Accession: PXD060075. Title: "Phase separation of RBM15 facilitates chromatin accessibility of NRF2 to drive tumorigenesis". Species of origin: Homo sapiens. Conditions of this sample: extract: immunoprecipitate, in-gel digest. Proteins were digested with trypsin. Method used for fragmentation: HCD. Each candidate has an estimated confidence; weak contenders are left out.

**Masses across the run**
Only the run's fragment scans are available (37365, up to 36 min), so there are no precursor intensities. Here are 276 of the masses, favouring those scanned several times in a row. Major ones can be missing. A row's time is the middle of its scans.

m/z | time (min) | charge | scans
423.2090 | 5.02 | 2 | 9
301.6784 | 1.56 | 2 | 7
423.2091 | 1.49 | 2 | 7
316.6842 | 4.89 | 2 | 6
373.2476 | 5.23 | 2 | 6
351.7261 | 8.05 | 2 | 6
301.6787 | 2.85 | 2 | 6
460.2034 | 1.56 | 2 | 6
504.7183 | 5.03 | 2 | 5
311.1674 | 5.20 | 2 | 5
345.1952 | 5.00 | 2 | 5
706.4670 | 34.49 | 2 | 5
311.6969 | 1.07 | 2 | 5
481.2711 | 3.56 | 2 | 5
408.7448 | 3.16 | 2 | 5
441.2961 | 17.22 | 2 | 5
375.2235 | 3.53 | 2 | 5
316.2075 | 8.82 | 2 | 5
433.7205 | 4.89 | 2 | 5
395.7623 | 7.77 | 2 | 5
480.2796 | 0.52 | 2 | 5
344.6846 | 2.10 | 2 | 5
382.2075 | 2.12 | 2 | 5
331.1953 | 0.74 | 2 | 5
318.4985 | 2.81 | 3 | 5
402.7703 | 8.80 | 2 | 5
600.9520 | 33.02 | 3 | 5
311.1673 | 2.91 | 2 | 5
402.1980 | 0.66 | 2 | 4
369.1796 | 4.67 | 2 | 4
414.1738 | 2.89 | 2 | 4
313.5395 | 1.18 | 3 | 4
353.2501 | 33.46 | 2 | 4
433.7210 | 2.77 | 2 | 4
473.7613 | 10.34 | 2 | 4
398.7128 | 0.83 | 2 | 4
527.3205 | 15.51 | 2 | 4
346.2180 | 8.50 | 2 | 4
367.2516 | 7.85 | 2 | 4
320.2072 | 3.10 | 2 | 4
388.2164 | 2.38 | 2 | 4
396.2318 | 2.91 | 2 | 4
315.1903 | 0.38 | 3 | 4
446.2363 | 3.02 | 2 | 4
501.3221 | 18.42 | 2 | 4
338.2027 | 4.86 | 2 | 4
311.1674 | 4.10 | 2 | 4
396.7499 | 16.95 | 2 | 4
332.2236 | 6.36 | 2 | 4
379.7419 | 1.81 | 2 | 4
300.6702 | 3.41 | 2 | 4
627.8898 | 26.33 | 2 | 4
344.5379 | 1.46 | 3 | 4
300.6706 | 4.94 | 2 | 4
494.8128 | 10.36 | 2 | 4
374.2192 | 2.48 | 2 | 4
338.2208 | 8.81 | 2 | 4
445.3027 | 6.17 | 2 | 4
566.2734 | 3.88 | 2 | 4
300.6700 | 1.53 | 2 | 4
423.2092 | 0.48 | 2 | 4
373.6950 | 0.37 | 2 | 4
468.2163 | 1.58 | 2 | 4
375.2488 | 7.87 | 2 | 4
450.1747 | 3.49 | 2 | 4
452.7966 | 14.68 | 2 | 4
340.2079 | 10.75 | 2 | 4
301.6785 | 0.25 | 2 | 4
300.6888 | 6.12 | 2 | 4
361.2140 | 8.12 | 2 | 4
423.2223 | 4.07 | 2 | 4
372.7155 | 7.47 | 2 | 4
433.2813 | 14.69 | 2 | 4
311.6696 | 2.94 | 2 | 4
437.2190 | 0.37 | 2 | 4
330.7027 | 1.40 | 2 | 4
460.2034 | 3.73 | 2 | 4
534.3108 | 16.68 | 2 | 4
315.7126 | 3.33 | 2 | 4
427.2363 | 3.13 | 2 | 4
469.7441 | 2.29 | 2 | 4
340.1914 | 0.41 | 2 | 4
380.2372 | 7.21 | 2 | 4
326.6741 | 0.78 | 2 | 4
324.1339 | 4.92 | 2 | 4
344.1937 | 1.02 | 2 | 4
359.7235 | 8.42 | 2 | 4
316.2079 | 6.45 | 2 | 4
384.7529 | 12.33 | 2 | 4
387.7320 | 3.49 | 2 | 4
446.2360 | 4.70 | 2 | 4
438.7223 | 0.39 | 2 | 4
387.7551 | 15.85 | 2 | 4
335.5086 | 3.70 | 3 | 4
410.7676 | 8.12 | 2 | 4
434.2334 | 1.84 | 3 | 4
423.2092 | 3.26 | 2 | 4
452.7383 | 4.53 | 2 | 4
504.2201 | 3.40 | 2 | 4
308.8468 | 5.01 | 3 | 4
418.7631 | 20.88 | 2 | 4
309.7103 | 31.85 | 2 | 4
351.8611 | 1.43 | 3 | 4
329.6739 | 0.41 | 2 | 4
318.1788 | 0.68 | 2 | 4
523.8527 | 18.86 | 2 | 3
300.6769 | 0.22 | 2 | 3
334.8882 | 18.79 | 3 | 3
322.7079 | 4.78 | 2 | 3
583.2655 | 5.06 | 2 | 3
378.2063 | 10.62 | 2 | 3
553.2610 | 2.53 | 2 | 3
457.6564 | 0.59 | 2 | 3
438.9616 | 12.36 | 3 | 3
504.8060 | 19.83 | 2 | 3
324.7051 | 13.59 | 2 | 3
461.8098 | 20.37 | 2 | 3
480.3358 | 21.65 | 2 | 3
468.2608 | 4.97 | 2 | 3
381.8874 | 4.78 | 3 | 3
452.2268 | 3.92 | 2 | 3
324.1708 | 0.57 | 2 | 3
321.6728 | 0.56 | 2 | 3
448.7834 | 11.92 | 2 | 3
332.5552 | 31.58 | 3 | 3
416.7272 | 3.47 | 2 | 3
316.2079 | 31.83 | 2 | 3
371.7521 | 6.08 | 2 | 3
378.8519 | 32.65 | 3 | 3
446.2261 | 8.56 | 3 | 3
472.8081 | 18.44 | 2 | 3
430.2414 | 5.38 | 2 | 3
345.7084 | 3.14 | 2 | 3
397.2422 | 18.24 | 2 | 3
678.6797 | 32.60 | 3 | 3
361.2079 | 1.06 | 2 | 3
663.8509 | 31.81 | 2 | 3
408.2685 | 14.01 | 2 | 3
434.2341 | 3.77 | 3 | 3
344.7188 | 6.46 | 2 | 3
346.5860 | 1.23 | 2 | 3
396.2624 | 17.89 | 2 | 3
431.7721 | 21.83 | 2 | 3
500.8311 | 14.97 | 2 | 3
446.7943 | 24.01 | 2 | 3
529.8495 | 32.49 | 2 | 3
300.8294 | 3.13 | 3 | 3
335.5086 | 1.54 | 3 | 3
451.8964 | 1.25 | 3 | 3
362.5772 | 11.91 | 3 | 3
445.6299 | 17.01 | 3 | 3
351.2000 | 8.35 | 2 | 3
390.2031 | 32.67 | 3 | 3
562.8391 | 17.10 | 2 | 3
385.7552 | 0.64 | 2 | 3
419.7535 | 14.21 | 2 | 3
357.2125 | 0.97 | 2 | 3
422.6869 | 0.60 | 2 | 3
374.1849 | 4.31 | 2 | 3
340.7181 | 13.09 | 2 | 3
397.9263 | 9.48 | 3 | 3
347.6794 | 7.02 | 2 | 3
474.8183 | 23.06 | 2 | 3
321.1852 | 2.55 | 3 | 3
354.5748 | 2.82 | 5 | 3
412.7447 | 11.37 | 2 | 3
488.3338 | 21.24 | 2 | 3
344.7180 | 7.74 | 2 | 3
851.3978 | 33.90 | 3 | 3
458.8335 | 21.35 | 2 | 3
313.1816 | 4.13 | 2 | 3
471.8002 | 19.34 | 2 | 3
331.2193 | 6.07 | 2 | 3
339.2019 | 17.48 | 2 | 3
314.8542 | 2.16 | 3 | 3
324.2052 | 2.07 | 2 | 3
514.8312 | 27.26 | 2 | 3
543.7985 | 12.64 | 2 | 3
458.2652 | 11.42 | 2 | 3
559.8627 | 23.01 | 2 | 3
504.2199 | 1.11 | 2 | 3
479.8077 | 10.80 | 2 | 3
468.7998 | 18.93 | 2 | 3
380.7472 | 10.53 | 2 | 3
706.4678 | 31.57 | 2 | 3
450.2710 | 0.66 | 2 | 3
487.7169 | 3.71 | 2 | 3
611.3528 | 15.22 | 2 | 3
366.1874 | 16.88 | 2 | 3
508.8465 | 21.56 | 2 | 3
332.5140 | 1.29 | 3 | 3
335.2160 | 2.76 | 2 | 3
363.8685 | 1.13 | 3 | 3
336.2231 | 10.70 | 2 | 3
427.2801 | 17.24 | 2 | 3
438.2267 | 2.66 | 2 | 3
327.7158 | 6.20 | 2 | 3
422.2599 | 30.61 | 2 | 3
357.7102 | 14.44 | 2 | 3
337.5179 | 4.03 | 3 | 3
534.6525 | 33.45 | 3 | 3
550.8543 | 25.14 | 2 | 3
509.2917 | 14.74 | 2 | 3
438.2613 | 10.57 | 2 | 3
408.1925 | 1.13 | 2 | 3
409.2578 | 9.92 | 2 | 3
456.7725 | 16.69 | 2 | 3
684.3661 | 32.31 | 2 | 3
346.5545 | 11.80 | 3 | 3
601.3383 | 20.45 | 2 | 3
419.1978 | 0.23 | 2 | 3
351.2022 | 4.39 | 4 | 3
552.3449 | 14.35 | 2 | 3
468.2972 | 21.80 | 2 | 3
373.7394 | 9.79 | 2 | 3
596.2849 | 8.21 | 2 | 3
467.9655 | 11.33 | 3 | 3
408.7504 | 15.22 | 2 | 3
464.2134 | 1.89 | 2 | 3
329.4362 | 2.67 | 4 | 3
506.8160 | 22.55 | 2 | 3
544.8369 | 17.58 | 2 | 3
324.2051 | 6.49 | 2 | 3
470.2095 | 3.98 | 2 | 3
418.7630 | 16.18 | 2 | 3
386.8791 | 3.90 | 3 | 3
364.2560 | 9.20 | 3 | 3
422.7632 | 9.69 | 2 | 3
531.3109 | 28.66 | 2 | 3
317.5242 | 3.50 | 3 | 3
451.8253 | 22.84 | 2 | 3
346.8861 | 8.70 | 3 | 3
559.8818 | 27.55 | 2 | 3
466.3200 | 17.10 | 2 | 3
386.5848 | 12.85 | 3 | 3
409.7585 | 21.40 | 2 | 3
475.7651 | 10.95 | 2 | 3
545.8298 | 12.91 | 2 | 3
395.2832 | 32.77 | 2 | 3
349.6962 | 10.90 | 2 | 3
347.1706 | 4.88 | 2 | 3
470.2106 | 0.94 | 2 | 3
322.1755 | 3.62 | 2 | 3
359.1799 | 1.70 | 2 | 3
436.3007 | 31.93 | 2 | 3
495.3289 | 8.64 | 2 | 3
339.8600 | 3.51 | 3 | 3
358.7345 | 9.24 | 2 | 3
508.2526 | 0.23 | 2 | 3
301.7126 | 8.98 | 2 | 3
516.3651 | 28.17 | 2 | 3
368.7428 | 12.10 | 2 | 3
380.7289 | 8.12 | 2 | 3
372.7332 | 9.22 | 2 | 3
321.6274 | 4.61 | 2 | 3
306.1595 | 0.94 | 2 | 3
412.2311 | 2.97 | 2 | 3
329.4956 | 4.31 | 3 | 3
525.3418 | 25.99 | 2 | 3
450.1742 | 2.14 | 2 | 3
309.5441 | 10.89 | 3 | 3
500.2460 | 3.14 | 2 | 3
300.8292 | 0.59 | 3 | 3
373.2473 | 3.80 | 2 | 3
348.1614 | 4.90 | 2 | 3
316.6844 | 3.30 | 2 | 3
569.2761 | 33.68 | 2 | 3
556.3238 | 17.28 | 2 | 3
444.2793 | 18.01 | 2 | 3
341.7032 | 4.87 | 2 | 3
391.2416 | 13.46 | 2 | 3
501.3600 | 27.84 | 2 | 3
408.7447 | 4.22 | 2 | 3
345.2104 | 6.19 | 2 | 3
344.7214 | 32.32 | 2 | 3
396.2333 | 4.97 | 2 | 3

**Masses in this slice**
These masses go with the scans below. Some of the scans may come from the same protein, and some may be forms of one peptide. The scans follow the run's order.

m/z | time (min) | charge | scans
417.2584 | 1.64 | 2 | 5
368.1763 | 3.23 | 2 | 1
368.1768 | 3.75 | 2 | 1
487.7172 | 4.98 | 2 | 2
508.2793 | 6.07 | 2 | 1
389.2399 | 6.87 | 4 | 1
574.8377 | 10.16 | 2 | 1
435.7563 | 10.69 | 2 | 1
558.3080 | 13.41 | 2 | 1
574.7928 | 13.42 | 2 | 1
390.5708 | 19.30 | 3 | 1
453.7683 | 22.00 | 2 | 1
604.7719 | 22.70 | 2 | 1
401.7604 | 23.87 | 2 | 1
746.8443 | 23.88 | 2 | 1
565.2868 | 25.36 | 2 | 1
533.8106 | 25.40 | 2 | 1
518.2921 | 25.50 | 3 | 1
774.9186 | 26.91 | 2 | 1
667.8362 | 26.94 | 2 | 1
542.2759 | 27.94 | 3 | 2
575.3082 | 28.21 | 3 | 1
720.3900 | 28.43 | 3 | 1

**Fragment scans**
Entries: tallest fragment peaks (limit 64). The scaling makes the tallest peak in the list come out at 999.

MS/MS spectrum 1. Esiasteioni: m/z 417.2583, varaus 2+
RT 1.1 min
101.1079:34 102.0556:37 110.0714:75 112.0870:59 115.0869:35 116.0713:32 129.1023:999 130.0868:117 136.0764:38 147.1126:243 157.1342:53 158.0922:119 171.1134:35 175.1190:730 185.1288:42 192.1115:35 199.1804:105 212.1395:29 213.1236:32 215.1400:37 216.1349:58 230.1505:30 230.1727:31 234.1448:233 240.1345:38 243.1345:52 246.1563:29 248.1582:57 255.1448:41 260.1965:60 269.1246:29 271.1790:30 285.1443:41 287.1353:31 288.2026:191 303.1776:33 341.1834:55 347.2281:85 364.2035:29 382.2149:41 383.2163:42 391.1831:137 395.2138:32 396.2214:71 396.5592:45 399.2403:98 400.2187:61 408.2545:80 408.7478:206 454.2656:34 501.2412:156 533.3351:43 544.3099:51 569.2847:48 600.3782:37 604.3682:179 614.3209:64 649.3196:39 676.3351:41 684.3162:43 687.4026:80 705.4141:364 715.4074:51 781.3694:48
Matches:
* KTASVLSK (confidence 99%)
Peaks accounted for:
mz,ion
147.1126,y(1)
234.1448,y(2)
347.2281,y(3)
533.3351,y(5)
604.3682,y(6)
705.4141,y(7)
230.1505,b(2)
600.3782,b(6)
687.4026,b(7)
129.1023,y(1)-H2O
130.0868,y(1)-NH3
216.1349,y(2)-H2O
215.1400,y(4)-NH3²⁺
212.1395,b(2)-H2O
213.1236,b(2)-NH3
101.1079,a(1)
408.2545,prec-H2O²⁺
408.7478,prec-NH3²⁺

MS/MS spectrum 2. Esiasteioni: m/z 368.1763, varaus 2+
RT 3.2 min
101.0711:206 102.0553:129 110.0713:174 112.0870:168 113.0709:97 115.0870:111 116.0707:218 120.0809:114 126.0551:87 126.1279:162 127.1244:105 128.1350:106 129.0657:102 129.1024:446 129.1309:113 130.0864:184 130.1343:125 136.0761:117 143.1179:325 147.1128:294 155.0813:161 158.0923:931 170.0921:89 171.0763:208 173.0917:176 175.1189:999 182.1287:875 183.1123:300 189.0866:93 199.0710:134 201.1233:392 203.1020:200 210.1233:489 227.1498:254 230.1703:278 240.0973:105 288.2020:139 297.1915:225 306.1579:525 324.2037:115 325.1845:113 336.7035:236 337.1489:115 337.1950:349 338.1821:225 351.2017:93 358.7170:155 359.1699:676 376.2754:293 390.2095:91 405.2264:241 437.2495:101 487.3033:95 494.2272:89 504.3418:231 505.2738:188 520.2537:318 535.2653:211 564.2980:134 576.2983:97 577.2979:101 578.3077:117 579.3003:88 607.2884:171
Matches:
* AGVMSDR (confidence 50%)
Peaks accounted for:
mz,ion
175.1189,y(1)
607.2884,y(5)
129.0657,b(2)
359.1699,b(4)
158.0923,y(1)-NH3
210.1233,b(3)-H2O
101.0711,a(2)
112.0870,imm. R-NH3

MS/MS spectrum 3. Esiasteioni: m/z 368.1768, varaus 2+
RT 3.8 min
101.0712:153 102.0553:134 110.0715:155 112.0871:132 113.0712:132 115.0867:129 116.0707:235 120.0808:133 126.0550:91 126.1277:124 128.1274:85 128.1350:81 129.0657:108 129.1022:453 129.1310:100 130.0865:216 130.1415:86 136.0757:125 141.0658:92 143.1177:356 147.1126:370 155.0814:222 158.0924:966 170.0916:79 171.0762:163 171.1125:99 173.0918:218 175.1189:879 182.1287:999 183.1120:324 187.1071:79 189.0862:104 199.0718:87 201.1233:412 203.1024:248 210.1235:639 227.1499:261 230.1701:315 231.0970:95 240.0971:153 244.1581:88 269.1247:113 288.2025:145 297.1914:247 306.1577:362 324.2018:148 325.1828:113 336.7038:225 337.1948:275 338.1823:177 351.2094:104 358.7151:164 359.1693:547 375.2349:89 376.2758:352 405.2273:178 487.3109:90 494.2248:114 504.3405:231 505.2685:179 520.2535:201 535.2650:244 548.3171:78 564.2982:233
Matches:
* AGVMSDR (confidence 80%)
Peaks accounted for:
mz,ion
175.1189,y(1)
129.0657,b(2)
359.1693,b(4)
158.0924,y(1)-NH3
210.1235,b(3)-H2O
101.0712,a(2)
112.0871,imm. R-NH3

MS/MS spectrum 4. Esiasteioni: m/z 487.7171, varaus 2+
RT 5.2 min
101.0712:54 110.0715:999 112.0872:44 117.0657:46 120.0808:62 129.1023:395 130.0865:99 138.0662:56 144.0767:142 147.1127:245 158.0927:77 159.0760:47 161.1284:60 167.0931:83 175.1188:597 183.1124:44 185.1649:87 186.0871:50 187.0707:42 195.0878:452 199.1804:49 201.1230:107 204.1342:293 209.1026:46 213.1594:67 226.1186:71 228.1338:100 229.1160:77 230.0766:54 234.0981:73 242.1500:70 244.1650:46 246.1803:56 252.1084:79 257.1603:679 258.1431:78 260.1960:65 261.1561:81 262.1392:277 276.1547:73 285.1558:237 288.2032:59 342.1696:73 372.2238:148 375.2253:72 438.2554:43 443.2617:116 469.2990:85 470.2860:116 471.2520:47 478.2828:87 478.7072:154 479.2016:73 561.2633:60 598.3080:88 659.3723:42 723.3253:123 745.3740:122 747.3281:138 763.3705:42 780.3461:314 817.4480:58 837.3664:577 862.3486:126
Matches:
* HGGPQYC(+57.02)R (confidence 98%)
Peaks accounted for:
mz,ion
175.1188,y(1)
723.3253,y(5)
780.3461,y(6)
837.3664,y(7)
195.0878,b(2)
252.1084,b(3)
158.0927,y(1)-NH3
234.0981,b(3)-H2O
167.0931,a(2)
478.7072,prec-H2O²⁺
479.2016,prec-NH3²⁺
101.0712,imm. Q
110.0715,imm. H
112.0872,imm. R-NH3

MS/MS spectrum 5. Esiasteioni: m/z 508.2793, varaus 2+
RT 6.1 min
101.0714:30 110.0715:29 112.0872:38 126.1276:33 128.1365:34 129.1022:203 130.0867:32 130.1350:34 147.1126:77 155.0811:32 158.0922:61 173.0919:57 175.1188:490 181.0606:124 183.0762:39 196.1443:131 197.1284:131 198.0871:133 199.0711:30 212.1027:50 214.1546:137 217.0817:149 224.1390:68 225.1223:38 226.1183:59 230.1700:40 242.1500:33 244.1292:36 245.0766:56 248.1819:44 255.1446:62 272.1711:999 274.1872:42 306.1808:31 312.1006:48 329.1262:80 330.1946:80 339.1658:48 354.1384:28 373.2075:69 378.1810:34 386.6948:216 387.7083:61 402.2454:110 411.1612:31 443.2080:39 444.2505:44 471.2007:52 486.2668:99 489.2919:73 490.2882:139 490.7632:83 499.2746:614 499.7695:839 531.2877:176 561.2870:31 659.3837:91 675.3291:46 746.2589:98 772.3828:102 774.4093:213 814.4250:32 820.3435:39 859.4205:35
Matches:
* QLDKEQVR (confidence 99%)
Peaks accounted for:
mz,ion
175.1188,y(1)
274.1872,y(2)
402.2454,y(3)
531.2877,y(4)
659.3837,y(5)
330.1946,y(5)²⁺
774.4093,y(6)
387.7083,y(6)²⁺
444.2505,y(7)²⁺
242.1500,b(2)
158.0922,y(1)-NH3
224.1390,b(2)-H2O
225.1223,b(2)-NH3
339.1658,b(3)-H2O
101.0714,a(1)
214.1546,a(2)
499.2746,prec-H2O²⁺
499.7695,prec-NH3²⁺
244.1292,internal DK
112.0872,imm. R-NH3

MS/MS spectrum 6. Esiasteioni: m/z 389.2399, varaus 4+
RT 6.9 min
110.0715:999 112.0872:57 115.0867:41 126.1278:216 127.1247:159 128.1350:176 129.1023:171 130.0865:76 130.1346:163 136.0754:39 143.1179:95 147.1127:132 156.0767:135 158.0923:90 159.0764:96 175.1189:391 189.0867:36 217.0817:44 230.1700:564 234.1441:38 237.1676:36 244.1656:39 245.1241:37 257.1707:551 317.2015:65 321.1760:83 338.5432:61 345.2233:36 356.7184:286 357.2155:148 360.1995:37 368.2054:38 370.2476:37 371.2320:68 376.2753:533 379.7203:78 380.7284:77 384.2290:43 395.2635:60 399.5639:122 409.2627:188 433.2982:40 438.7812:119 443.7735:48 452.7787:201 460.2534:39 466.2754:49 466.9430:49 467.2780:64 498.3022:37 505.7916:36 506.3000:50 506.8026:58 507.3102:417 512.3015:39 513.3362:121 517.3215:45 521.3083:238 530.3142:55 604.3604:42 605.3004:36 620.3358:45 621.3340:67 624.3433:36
Matches: no peptide assigned

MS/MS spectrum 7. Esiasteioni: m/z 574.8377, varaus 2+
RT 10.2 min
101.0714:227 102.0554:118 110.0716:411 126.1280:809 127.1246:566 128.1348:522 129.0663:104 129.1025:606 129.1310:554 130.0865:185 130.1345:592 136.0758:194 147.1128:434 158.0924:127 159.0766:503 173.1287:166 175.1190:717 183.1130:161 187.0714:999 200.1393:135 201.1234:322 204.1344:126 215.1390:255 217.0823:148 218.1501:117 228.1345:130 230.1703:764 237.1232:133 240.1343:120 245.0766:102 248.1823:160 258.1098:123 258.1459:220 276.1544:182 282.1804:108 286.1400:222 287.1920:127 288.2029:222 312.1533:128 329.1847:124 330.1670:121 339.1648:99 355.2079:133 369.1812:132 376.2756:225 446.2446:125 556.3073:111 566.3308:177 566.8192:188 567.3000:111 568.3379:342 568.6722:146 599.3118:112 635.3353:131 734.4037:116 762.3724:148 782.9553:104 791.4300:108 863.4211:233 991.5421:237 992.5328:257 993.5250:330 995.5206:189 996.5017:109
Matches:
* KTELEIFIR (confidence 55%)
Peaks accounted for:
mz,ion
175.1190,y(1)
288.2029,y(2)
158.0924,y(1)-NH3
566.3308,prec-NH3²⁺
102.0554,imm. E

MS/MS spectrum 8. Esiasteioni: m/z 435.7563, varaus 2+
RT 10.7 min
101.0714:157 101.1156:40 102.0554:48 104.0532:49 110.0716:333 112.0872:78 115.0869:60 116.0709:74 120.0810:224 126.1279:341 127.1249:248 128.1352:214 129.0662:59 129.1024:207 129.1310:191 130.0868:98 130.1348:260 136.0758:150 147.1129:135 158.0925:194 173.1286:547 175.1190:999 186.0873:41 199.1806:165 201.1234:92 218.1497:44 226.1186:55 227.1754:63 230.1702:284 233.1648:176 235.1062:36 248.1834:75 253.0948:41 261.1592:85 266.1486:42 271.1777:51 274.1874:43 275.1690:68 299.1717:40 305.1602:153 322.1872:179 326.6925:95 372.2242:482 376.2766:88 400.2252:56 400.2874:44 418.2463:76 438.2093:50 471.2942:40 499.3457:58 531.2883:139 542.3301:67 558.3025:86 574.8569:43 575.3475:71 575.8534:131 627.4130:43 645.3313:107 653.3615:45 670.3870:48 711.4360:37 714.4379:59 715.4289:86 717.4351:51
Matches:
* SLQAVPGAK (confidence 99%)
Peaks accounted for:
mz,ion
147.1129,y(1)
218.1497,y(2)
275.1690,y(3)
372.2242,y(4)
471.2942,y(5)
542.3301,y(6)
670.3870,y(7)
201.1234,b(2)
653.3615,b(7)
129.1024,y(1)-H2O
130.0868,y(1)-NH3
173.1286,a(2)
226.1186,internal PGA
299.1717,internal QAV
101.0714,imm. Q

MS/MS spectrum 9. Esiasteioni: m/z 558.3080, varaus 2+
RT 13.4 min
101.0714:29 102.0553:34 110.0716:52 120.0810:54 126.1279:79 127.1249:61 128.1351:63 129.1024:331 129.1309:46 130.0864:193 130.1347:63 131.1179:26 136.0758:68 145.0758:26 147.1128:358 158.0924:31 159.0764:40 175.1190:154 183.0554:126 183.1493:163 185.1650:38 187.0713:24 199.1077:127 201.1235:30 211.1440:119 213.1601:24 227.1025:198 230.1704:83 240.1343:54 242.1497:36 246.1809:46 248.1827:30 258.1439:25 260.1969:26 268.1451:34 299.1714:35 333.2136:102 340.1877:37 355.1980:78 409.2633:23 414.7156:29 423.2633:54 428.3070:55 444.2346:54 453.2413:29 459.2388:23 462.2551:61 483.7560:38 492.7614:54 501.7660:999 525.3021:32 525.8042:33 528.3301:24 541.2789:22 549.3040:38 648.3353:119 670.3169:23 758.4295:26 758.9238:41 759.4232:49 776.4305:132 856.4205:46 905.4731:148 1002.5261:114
Matches:
* LPEKWESVK (confidence 99%)
Peaks accounted for:
mz,ion
147.1128,y(1)
246.1809,y(2)
333.2136,y(3)
462.2551,y(4)
648.3353,y(5)
776.4305,y(6)
905.4731,y(7)
453.2413,y(7)²⁺
1002.5261,y(8)
501.7660,y(8)²⁺
211.1440,b(2)
340.1877,b(3)
129.1024,y(1)-H2O
130.0864,y(1)-NH3
444.2346,y(7)-H2O²⁺
492.7614,y(8)-H2O²⁺
183.1493,a(2)
549.3040,prec-H2O²⁺
199.1077,internal PE-CO
227.1025,internal PE
240.1343,internal EK-H2O
258.1439,internal EK
355.1980,internal PEK
541.2789,internal PEKW
670.3169,internal PEKWE
102.0553,imm. E

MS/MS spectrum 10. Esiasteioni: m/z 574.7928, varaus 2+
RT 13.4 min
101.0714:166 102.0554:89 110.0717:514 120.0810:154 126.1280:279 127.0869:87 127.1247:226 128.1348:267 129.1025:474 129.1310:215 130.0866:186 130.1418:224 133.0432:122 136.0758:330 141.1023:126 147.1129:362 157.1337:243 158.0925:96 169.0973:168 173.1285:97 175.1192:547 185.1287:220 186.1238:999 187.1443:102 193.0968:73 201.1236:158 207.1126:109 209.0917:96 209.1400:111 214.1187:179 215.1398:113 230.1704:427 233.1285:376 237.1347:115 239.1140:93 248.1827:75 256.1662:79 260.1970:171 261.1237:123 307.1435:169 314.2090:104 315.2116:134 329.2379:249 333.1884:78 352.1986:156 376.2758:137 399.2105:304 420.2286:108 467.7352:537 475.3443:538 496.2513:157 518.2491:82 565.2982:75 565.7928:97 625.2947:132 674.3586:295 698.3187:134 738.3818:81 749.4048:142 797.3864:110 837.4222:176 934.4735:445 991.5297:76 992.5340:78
Matches:
* LTHVYDLC(+57.02)K (confidence 99%)
Peaks accounted for:
mz,ion
147.1129,y(1)
307.1435,y(2)
420.2286,y(3)
698.3187,y(5)
797.3864,y(6)
518.2491,y(8)²⁺
215.1398,b(2)
352.1986,b(3)
129.1025,y(1)-H2O
130.0866,y(1)-NH3
187.1443,a(2)
565.7928,prec-H2O²⁺
110.0717,imm. H
133.0432,imm. C(cam)
136.0758,imm. Y

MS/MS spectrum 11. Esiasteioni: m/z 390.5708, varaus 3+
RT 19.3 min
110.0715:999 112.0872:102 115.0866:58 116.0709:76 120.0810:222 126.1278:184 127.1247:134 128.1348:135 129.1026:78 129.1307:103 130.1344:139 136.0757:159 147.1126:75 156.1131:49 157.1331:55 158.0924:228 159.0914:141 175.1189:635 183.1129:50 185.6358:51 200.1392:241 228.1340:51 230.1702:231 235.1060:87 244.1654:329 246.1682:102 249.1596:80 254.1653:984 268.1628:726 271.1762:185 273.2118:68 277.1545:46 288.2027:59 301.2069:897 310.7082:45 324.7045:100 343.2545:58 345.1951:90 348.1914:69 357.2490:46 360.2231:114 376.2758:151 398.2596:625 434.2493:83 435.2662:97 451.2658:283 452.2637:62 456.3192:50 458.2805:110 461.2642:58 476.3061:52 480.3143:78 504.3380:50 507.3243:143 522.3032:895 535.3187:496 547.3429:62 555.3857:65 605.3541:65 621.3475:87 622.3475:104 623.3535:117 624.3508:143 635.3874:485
Matches:
* RQHLLAYLR (confidence 90%)
Peaks accounted for:
mz,ion
175.1189,y(1)
288.2027,y(2)
451.2658,y(3)
522.3032,y(4)
635.3874,y(5)
324.7045,b(5)²⁺
360.2231,b(6)²⁺
158.0924,y(1)-NH3
271.1762,y(2)-NH3
235.1060,internal AY
249.1596,internal YL-CO
277.1545,internal YL
348.1914,internal LAY
110.0715,imm. H
112.0872,imm. R-NH3
136.0757,imm. Y

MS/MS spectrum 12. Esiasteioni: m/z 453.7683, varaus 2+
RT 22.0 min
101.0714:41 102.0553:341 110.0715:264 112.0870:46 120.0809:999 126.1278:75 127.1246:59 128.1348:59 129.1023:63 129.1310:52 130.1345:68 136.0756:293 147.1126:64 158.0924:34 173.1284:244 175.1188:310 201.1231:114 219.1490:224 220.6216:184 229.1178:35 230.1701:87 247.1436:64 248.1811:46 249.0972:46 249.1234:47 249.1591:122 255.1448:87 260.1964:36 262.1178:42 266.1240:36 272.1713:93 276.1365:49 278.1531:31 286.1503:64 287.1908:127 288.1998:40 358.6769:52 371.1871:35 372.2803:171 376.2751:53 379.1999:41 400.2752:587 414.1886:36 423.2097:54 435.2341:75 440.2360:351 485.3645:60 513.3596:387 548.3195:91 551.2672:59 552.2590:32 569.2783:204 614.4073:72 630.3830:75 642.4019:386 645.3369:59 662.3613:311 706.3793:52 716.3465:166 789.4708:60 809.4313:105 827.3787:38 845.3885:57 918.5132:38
Matches:
* YLLEQLK (confidence 70%)
* YIIEQIK (confidence 5%)
* YLLEQIK (confidence 5%)
Peaks accounted for (first sequence):
mz,ion
147.1126,y(1)
260.1964,y(2)
630.3830,y(5)
129.1023,y(1)-H2O
249.1591,a(2)
101.0714,imm. Q
102.0553,imm. E
136.0756,imm. Y
Probably mixed in: VFNLYPR/2 at m/z 454.75, with y(1) 175.1188, b(2) 247.1436, y(2) 272.1713, y(3) 435.2341, y(4) 548.3195, y(5) 662.3613, y(6) 809.4313

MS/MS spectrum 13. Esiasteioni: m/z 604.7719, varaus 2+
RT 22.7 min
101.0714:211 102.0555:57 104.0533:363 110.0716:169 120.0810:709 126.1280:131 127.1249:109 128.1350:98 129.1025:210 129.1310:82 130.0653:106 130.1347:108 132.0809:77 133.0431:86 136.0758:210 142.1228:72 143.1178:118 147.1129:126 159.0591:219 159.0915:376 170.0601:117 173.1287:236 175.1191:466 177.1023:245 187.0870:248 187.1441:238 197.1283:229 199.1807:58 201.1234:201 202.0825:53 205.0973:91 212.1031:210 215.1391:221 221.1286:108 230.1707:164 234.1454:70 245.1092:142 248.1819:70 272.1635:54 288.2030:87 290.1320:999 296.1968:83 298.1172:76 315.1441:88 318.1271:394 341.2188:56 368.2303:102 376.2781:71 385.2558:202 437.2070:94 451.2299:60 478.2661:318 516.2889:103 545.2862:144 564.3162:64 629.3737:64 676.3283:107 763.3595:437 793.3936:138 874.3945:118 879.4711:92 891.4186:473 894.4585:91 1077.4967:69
Matches:
* MWQSMC(+57.02)PLR (confidence 99%)
Peaks accounted for:
mz,ion
175.1191,y(1)
288.2030,y(2)
385.2558,y(3)
545.2862,y(4)
676.3283,y(5)
763.3595,y(6)
891.4186,y(7)
1077.4967,y(8)
318.1271,b(2)
368.2303,y(3)-NH3
874.3945,y(7)-NH3
437.2070,y(7)-H2O²⁺
290.1320,a(2)
101.0714,imm. Q
104.0533,imm. M
133.0431,imm. C(cam)
159.0915,imm. W

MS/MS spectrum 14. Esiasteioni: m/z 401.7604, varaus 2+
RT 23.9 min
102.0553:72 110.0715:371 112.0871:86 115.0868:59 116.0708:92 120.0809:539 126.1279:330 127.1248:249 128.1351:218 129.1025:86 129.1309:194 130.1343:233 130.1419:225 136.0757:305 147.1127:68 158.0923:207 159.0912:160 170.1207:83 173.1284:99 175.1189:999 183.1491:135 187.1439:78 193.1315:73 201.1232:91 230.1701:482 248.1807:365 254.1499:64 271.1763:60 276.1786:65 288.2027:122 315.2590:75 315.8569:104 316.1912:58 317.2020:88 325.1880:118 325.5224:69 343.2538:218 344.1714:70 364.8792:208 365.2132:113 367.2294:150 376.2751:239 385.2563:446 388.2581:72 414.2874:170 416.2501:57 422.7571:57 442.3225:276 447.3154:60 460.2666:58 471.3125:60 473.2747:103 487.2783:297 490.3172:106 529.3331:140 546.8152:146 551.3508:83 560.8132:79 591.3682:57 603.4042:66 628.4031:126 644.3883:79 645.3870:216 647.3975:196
Matches: unidentified

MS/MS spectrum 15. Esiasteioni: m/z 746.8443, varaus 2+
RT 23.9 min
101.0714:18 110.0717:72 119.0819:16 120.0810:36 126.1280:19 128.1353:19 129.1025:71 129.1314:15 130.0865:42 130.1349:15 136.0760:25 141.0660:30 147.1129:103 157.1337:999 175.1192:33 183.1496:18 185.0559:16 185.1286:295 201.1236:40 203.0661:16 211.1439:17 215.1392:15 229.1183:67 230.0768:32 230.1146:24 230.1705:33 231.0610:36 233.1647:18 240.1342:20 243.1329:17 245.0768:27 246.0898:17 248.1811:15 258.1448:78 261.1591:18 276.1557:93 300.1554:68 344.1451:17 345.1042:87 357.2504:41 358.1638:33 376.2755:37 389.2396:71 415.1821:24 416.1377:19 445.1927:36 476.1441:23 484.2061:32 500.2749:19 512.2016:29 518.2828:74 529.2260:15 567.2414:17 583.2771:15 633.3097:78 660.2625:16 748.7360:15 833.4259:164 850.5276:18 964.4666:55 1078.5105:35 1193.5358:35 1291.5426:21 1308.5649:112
Matches:
* AIDDNMSLDEIEK (confidence 99%)
Peaks accounted for:
mz,ion
147.1129,y(1)
276.1557,y(2)
389.2396,y(3)
518.2828,y(4)
633.3097,y(5)
833.4259,y(7)
964.4666,y(8)
1078.5105,y(9)
1193.5358,y(10)
1308.5649,y(11)
185.1286,b(2)
300.1554,b(3)
415.1821,b(4)
529.2260,b(5)
660.2625,b(6)
129.1025,y(1)-H2O
130.0865,y(1)-NH3
258.1448,y(2)-H2O
500.2749,y(4)-H2O
1291.5426,y(11)-NH3
512.2016,b(5)-NH3
157.1337,a(2)
201.1236,internal SL
203.0661,internal DD-CO
215.1392,internal EI-CO
229.1183,internal ID
230.0768,internal DN
231.0610,internal DD
243.1329,internal EI
245.0768,internal DE
246.0898,internal NM
344.1451,internal IDD
345.1042,internal DDN
358.1638,internal LDE
445.1927,internal SLDE
476.1441,internal DDNM

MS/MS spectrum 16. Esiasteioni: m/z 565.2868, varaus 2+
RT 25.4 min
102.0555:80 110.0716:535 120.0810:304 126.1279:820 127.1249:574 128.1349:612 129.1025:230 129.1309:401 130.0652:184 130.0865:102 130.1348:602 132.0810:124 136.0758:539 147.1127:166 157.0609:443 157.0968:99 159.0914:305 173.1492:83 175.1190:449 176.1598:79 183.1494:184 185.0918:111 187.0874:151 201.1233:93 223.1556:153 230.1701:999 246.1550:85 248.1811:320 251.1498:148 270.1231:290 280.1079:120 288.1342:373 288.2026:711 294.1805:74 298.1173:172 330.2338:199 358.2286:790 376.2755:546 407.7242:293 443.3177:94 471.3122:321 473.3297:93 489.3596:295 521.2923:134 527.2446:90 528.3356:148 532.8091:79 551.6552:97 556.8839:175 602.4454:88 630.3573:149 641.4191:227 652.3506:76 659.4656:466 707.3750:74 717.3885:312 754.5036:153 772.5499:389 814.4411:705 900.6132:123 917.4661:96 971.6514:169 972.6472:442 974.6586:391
Matches:
* EWPSNLDLR (confidence 99%)
Peaks accounted for:
mz,ion
175.1190,y(1)
288.2026,y(2)
630.3573,y(5)
717.3885,y(6)
814.4411,y(7)
407.7242,y(7)²⁺
298.1173,b(2)-H2O
102.0555,a(1)
288.1342,a(2)
159.0914,imm. W

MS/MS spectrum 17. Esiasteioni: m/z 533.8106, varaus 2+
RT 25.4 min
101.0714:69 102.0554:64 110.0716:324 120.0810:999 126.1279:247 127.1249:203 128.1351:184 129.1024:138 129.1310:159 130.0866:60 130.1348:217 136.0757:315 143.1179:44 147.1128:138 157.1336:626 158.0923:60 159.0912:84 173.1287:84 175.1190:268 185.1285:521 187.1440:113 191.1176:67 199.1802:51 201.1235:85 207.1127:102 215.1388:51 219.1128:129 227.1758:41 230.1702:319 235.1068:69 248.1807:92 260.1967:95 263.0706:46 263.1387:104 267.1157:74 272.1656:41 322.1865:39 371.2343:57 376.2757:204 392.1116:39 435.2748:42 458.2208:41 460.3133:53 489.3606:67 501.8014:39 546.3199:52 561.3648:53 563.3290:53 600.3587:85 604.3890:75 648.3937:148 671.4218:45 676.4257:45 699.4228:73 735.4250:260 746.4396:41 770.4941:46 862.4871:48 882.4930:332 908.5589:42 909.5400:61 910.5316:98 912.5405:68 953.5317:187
Matches:
* IAFSSTSLLK (confidence 99%)
Peaks accounted for:
mz,ion
147.1128,y(1)
260.1967,y(2)
460.3133,y(4)
561.3648,y(5)
648.3937,y(6)
735.4250,y(7)
882.4930,y(8)
953.5317,y(9)
185.1285,b(2)
129.1024,y(1)-H2O
130.0866,y(1)-NH3
157.1336,a(2)
173.1287,internal SL-CO
191.1176,internal AF-CO
199.1802,internal LL-CO
201.1235,internal SL
207.1127,internal FS-CO
219.1128,internal AF
227.1758,internal LL
235.1068,internal FS
120.0810,imm. F

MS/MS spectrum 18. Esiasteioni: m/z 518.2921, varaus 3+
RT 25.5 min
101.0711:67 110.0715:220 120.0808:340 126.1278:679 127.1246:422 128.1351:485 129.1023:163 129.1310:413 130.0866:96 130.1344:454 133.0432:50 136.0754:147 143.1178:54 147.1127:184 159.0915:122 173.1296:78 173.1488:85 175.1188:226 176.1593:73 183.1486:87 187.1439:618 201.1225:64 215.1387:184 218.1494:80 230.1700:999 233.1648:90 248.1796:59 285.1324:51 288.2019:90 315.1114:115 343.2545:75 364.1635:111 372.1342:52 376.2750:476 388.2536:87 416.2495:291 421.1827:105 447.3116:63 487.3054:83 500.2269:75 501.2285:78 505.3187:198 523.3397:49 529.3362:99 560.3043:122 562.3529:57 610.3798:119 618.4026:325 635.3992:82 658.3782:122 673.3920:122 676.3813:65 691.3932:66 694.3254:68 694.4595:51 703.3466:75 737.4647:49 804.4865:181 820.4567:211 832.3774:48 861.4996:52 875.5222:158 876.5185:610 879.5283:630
Matches:
* LSVHFHPSVALFAK (confidence 60%)
Peaks accounted for:
mz,ion
147.1127,y(1)
218.1494,y(2)
201.1225,b(2)
129.1023,y(1)-H2O
130.0866,y(1)-NH3
173.1296,a(2)
110.0715,imm. H
120.0808,imm. F

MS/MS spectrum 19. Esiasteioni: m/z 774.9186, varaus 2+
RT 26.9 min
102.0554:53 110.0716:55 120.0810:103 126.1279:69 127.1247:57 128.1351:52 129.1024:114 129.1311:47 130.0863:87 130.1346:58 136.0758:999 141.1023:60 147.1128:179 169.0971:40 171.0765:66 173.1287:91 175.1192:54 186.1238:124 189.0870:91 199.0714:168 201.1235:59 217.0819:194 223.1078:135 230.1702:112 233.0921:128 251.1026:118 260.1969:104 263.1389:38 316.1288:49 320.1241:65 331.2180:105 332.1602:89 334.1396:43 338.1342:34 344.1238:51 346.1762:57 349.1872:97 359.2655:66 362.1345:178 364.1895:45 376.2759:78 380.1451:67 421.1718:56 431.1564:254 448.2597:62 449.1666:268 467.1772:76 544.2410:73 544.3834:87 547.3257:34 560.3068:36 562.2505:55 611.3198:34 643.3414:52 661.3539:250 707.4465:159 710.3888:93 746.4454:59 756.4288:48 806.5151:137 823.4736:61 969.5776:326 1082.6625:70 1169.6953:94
Matches:
* ESYSIYVYK(+57.02)VLK (confidence 90%)
Peaks accounted for:
mz,ion
147.1128,y(1)
260.1969,y(2)
359.2655,y(3)
544.3834,y(4)
707.4465,y(5)
806.5151,y(6)
969.5776,y(7)
1082.6625,y(8)
1169.6953,y(9)
217.0819,b(2)
380.1451,b(3)
467.1772,b(4)
129.1024,y(1)-H2O
130.0863,y(1)-NH3
199.0714,b(2)-H2O
362.1345,b(3)-H2O
449.1666,b(4)-H2O
562.2505,b(5)-H2O
102.0554,a(1)
189.0870,a(2)
173.1287,internal SI-CO
201.1235,internal SI
223.1078,internal SY-CO
233.0921,internal SY-H2O
251.1026,internal SY
263.1389,internal YV
320.1241,internal SYS-H2O
338.1342,internal SYS
346.1762,internal YSI-H2O
349.1872,internal YK(+57.02)
364.1895,internal YSI
547.3257,internal VYK(+57.02)V
611.3198,internal YVYK(+57.02)
136.0758,imm. Y

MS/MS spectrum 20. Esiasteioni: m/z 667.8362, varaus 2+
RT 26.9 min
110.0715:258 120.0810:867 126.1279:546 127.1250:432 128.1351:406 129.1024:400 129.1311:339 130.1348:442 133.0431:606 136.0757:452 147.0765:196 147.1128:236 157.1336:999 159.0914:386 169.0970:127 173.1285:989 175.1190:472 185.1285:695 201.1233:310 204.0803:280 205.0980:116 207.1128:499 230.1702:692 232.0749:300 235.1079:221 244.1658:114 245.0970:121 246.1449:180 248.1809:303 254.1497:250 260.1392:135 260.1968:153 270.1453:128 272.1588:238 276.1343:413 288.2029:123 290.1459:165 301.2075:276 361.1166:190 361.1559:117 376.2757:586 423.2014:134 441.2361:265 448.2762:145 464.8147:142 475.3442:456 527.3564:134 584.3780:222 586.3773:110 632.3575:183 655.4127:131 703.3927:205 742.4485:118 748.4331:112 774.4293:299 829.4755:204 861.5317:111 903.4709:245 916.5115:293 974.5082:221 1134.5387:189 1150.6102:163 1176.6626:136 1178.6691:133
Matches:
* SIC(+57.02)AEAALC(+57.02)ALR (confidence 90%)
Peaks accounted for:
mz,ion
175.1190,y(1)
288.2029,y(2)
632.3575,y(5)
703.3927,y(6)
774.4293,y(7)
903.4709,y(8)
974.5082,y(9)
1134.5387,y(10)
201.1233,b(2)
361.1559,b(3)
173.1285,a(2)
133.0431,imm. C(cam)

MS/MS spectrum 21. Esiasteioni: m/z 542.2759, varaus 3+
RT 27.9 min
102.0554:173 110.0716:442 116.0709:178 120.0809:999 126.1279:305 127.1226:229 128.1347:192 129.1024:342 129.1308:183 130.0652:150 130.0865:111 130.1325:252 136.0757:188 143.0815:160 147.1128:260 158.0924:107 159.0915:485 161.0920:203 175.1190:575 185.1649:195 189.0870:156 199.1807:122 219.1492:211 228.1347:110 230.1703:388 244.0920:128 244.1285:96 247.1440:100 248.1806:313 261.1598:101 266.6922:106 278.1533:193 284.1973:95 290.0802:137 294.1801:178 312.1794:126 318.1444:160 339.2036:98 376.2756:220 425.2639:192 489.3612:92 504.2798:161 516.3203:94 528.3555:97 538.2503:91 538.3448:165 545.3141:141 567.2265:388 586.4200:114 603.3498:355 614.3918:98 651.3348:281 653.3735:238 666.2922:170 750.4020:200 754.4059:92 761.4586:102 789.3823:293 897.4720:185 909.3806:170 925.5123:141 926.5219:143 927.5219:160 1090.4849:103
Matches:
* DKLFVINEVC(+57.02)EMK (confidence 99%)
Peaks accounted for:
mz,ion
147.1128,y(1)
278.1533,y(2)
567.2265,y(4)
666.2922,y(5)
909.3806,y(7)
244.1285,b(2)
504.2798,b(4)
603.3498,b(5)
129.1024,y(1)-H2O
130.0865,y(1)-NH3
339.2036,b(3)-H2O
102.0554,imm. E
120.0809,imm. F

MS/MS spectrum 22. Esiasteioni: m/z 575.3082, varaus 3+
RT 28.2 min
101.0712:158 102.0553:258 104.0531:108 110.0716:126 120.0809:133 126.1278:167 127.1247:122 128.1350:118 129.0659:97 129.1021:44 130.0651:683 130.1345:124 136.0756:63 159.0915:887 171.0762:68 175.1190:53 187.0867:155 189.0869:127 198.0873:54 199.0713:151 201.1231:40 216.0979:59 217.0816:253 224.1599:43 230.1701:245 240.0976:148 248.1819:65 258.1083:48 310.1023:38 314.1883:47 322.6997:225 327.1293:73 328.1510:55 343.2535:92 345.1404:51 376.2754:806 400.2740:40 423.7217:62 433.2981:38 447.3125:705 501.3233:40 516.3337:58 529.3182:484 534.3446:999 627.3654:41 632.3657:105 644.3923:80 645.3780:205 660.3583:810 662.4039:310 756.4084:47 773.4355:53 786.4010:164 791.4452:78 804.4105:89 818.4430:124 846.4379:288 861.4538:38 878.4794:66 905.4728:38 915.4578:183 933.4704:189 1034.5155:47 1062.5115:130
Matches: not identified

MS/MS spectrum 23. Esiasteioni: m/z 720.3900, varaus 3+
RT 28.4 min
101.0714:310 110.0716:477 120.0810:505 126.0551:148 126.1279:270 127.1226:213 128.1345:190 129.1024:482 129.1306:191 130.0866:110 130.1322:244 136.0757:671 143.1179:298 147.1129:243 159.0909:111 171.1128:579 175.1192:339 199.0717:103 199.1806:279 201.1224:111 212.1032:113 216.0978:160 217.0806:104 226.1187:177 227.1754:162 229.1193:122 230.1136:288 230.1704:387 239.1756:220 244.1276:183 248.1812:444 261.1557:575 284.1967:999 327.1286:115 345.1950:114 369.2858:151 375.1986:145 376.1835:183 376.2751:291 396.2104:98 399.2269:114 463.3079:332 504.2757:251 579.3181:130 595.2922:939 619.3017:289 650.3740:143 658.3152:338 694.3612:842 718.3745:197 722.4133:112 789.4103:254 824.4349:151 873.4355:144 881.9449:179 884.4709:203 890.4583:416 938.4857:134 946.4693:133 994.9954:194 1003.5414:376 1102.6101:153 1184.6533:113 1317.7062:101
Matches:
* LGLLDTQTSQVLTAVDKDNK (confidence 99%)
Peaks accounted for:
mz,ion
147.1129,y(1)
261.1557,y(2)
376.1835,y(3)
504.2757,y(4)
619.3017,y(5)
718.3745,y(6)
789.4103,y(7)
890.4583,y(8)
1003.5414,y(9)
1102.6101,y(10)
1317.7062,y(12)
824.4349,y(15)²⁺
881.9449,y(16)²⁺
938.4857,y(17)²⁺
171.1128,b(2)
284.1967,b(3)
129.1024,y(1)-H2O
130.0866,y(1)-NH3
244.1276,y(2)-NH3
873.4355,y(8)-NH3
143.1179,a(2)
399.2269,internal GLLD
101.0714,imm. Q

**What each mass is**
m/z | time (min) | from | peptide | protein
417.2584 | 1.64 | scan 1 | KTASVLSK | RSL1D1
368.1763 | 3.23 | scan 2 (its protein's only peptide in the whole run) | AGVMSDR (uncertain) | IQCN, if the peptide is right (rests on one peptide)
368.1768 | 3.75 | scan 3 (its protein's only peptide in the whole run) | AGVMSDR (uncertain) | IQCN, if the peptide is right (rests on one peptide)
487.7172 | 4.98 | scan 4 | HGGPQYC(+57.02)R | PTGES
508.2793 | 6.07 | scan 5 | QLDKEQVR | RSL1D1
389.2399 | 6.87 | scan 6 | not assigned | -
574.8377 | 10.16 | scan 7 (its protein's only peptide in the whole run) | KTELEIFIR (uncertain) | USP33, if the peptide is right (rests on one peptide)
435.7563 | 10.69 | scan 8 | SLQAVPGAK | EPPK1
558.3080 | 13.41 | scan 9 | LPEKWESVK | RSL1D1
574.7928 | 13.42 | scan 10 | LTHVYDLC(+57.02)K | POLR2A
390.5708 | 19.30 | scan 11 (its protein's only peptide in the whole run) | RQHLLAYLR | RHNO1 (rests on one peptide)
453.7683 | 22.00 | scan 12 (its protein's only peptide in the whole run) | YLLEQLK (I or L uncertain) | CGAS (or a close relative) (rests on one peptide)
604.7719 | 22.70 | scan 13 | MWQSMC(+57.02)PLR | SNRNP200
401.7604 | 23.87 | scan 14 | not assigned | -
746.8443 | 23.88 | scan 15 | AIDDNMSLDEIEK | CPS1
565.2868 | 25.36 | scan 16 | EWPSNLDLR | CPS1
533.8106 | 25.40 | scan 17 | IAFSSTSLLK | ACOT9
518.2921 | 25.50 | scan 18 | LSVHFHPSVALFAK (uncertain) | CEBPZ, if the peptide is right
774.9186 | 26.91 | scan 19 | ESYSIYVYK(+57.02)VLK | H2BC11 (or a close relative)
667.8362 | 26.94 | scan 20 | SIC(+57.02)AEAALC(+57.02)ALR | ATAD2
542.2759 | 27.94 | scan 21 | DKLFVINEVC(+57.02)EMK | BRIX1
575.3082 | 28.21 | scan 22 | not assigned | -
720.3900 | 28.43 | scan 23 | LGLLDTQTSQVLTAVDKDNK | EPPK1

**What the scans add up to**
- Scans 1, 5 and 9: 3 peptides of Ribosomal L1 domain-containing protein 1 (RSL1D1, O76021). These scans cover residues 30-37, 241-249 and 311-318 of its 490 residues.
- Scans 8 and 23: 2 peptides of Epiplakin (EPPK1, P58107). These scans cover residues 1131-1139 and 1382-1401 of its 5088 residues.
- Scans 15 and 16: 2 peptides of Carbamoyl-phosphate synthase [ammonia], mitochondrial (CPS1, P31327). These scans cover residues 832-840 and 857-869 of its 1500 residues.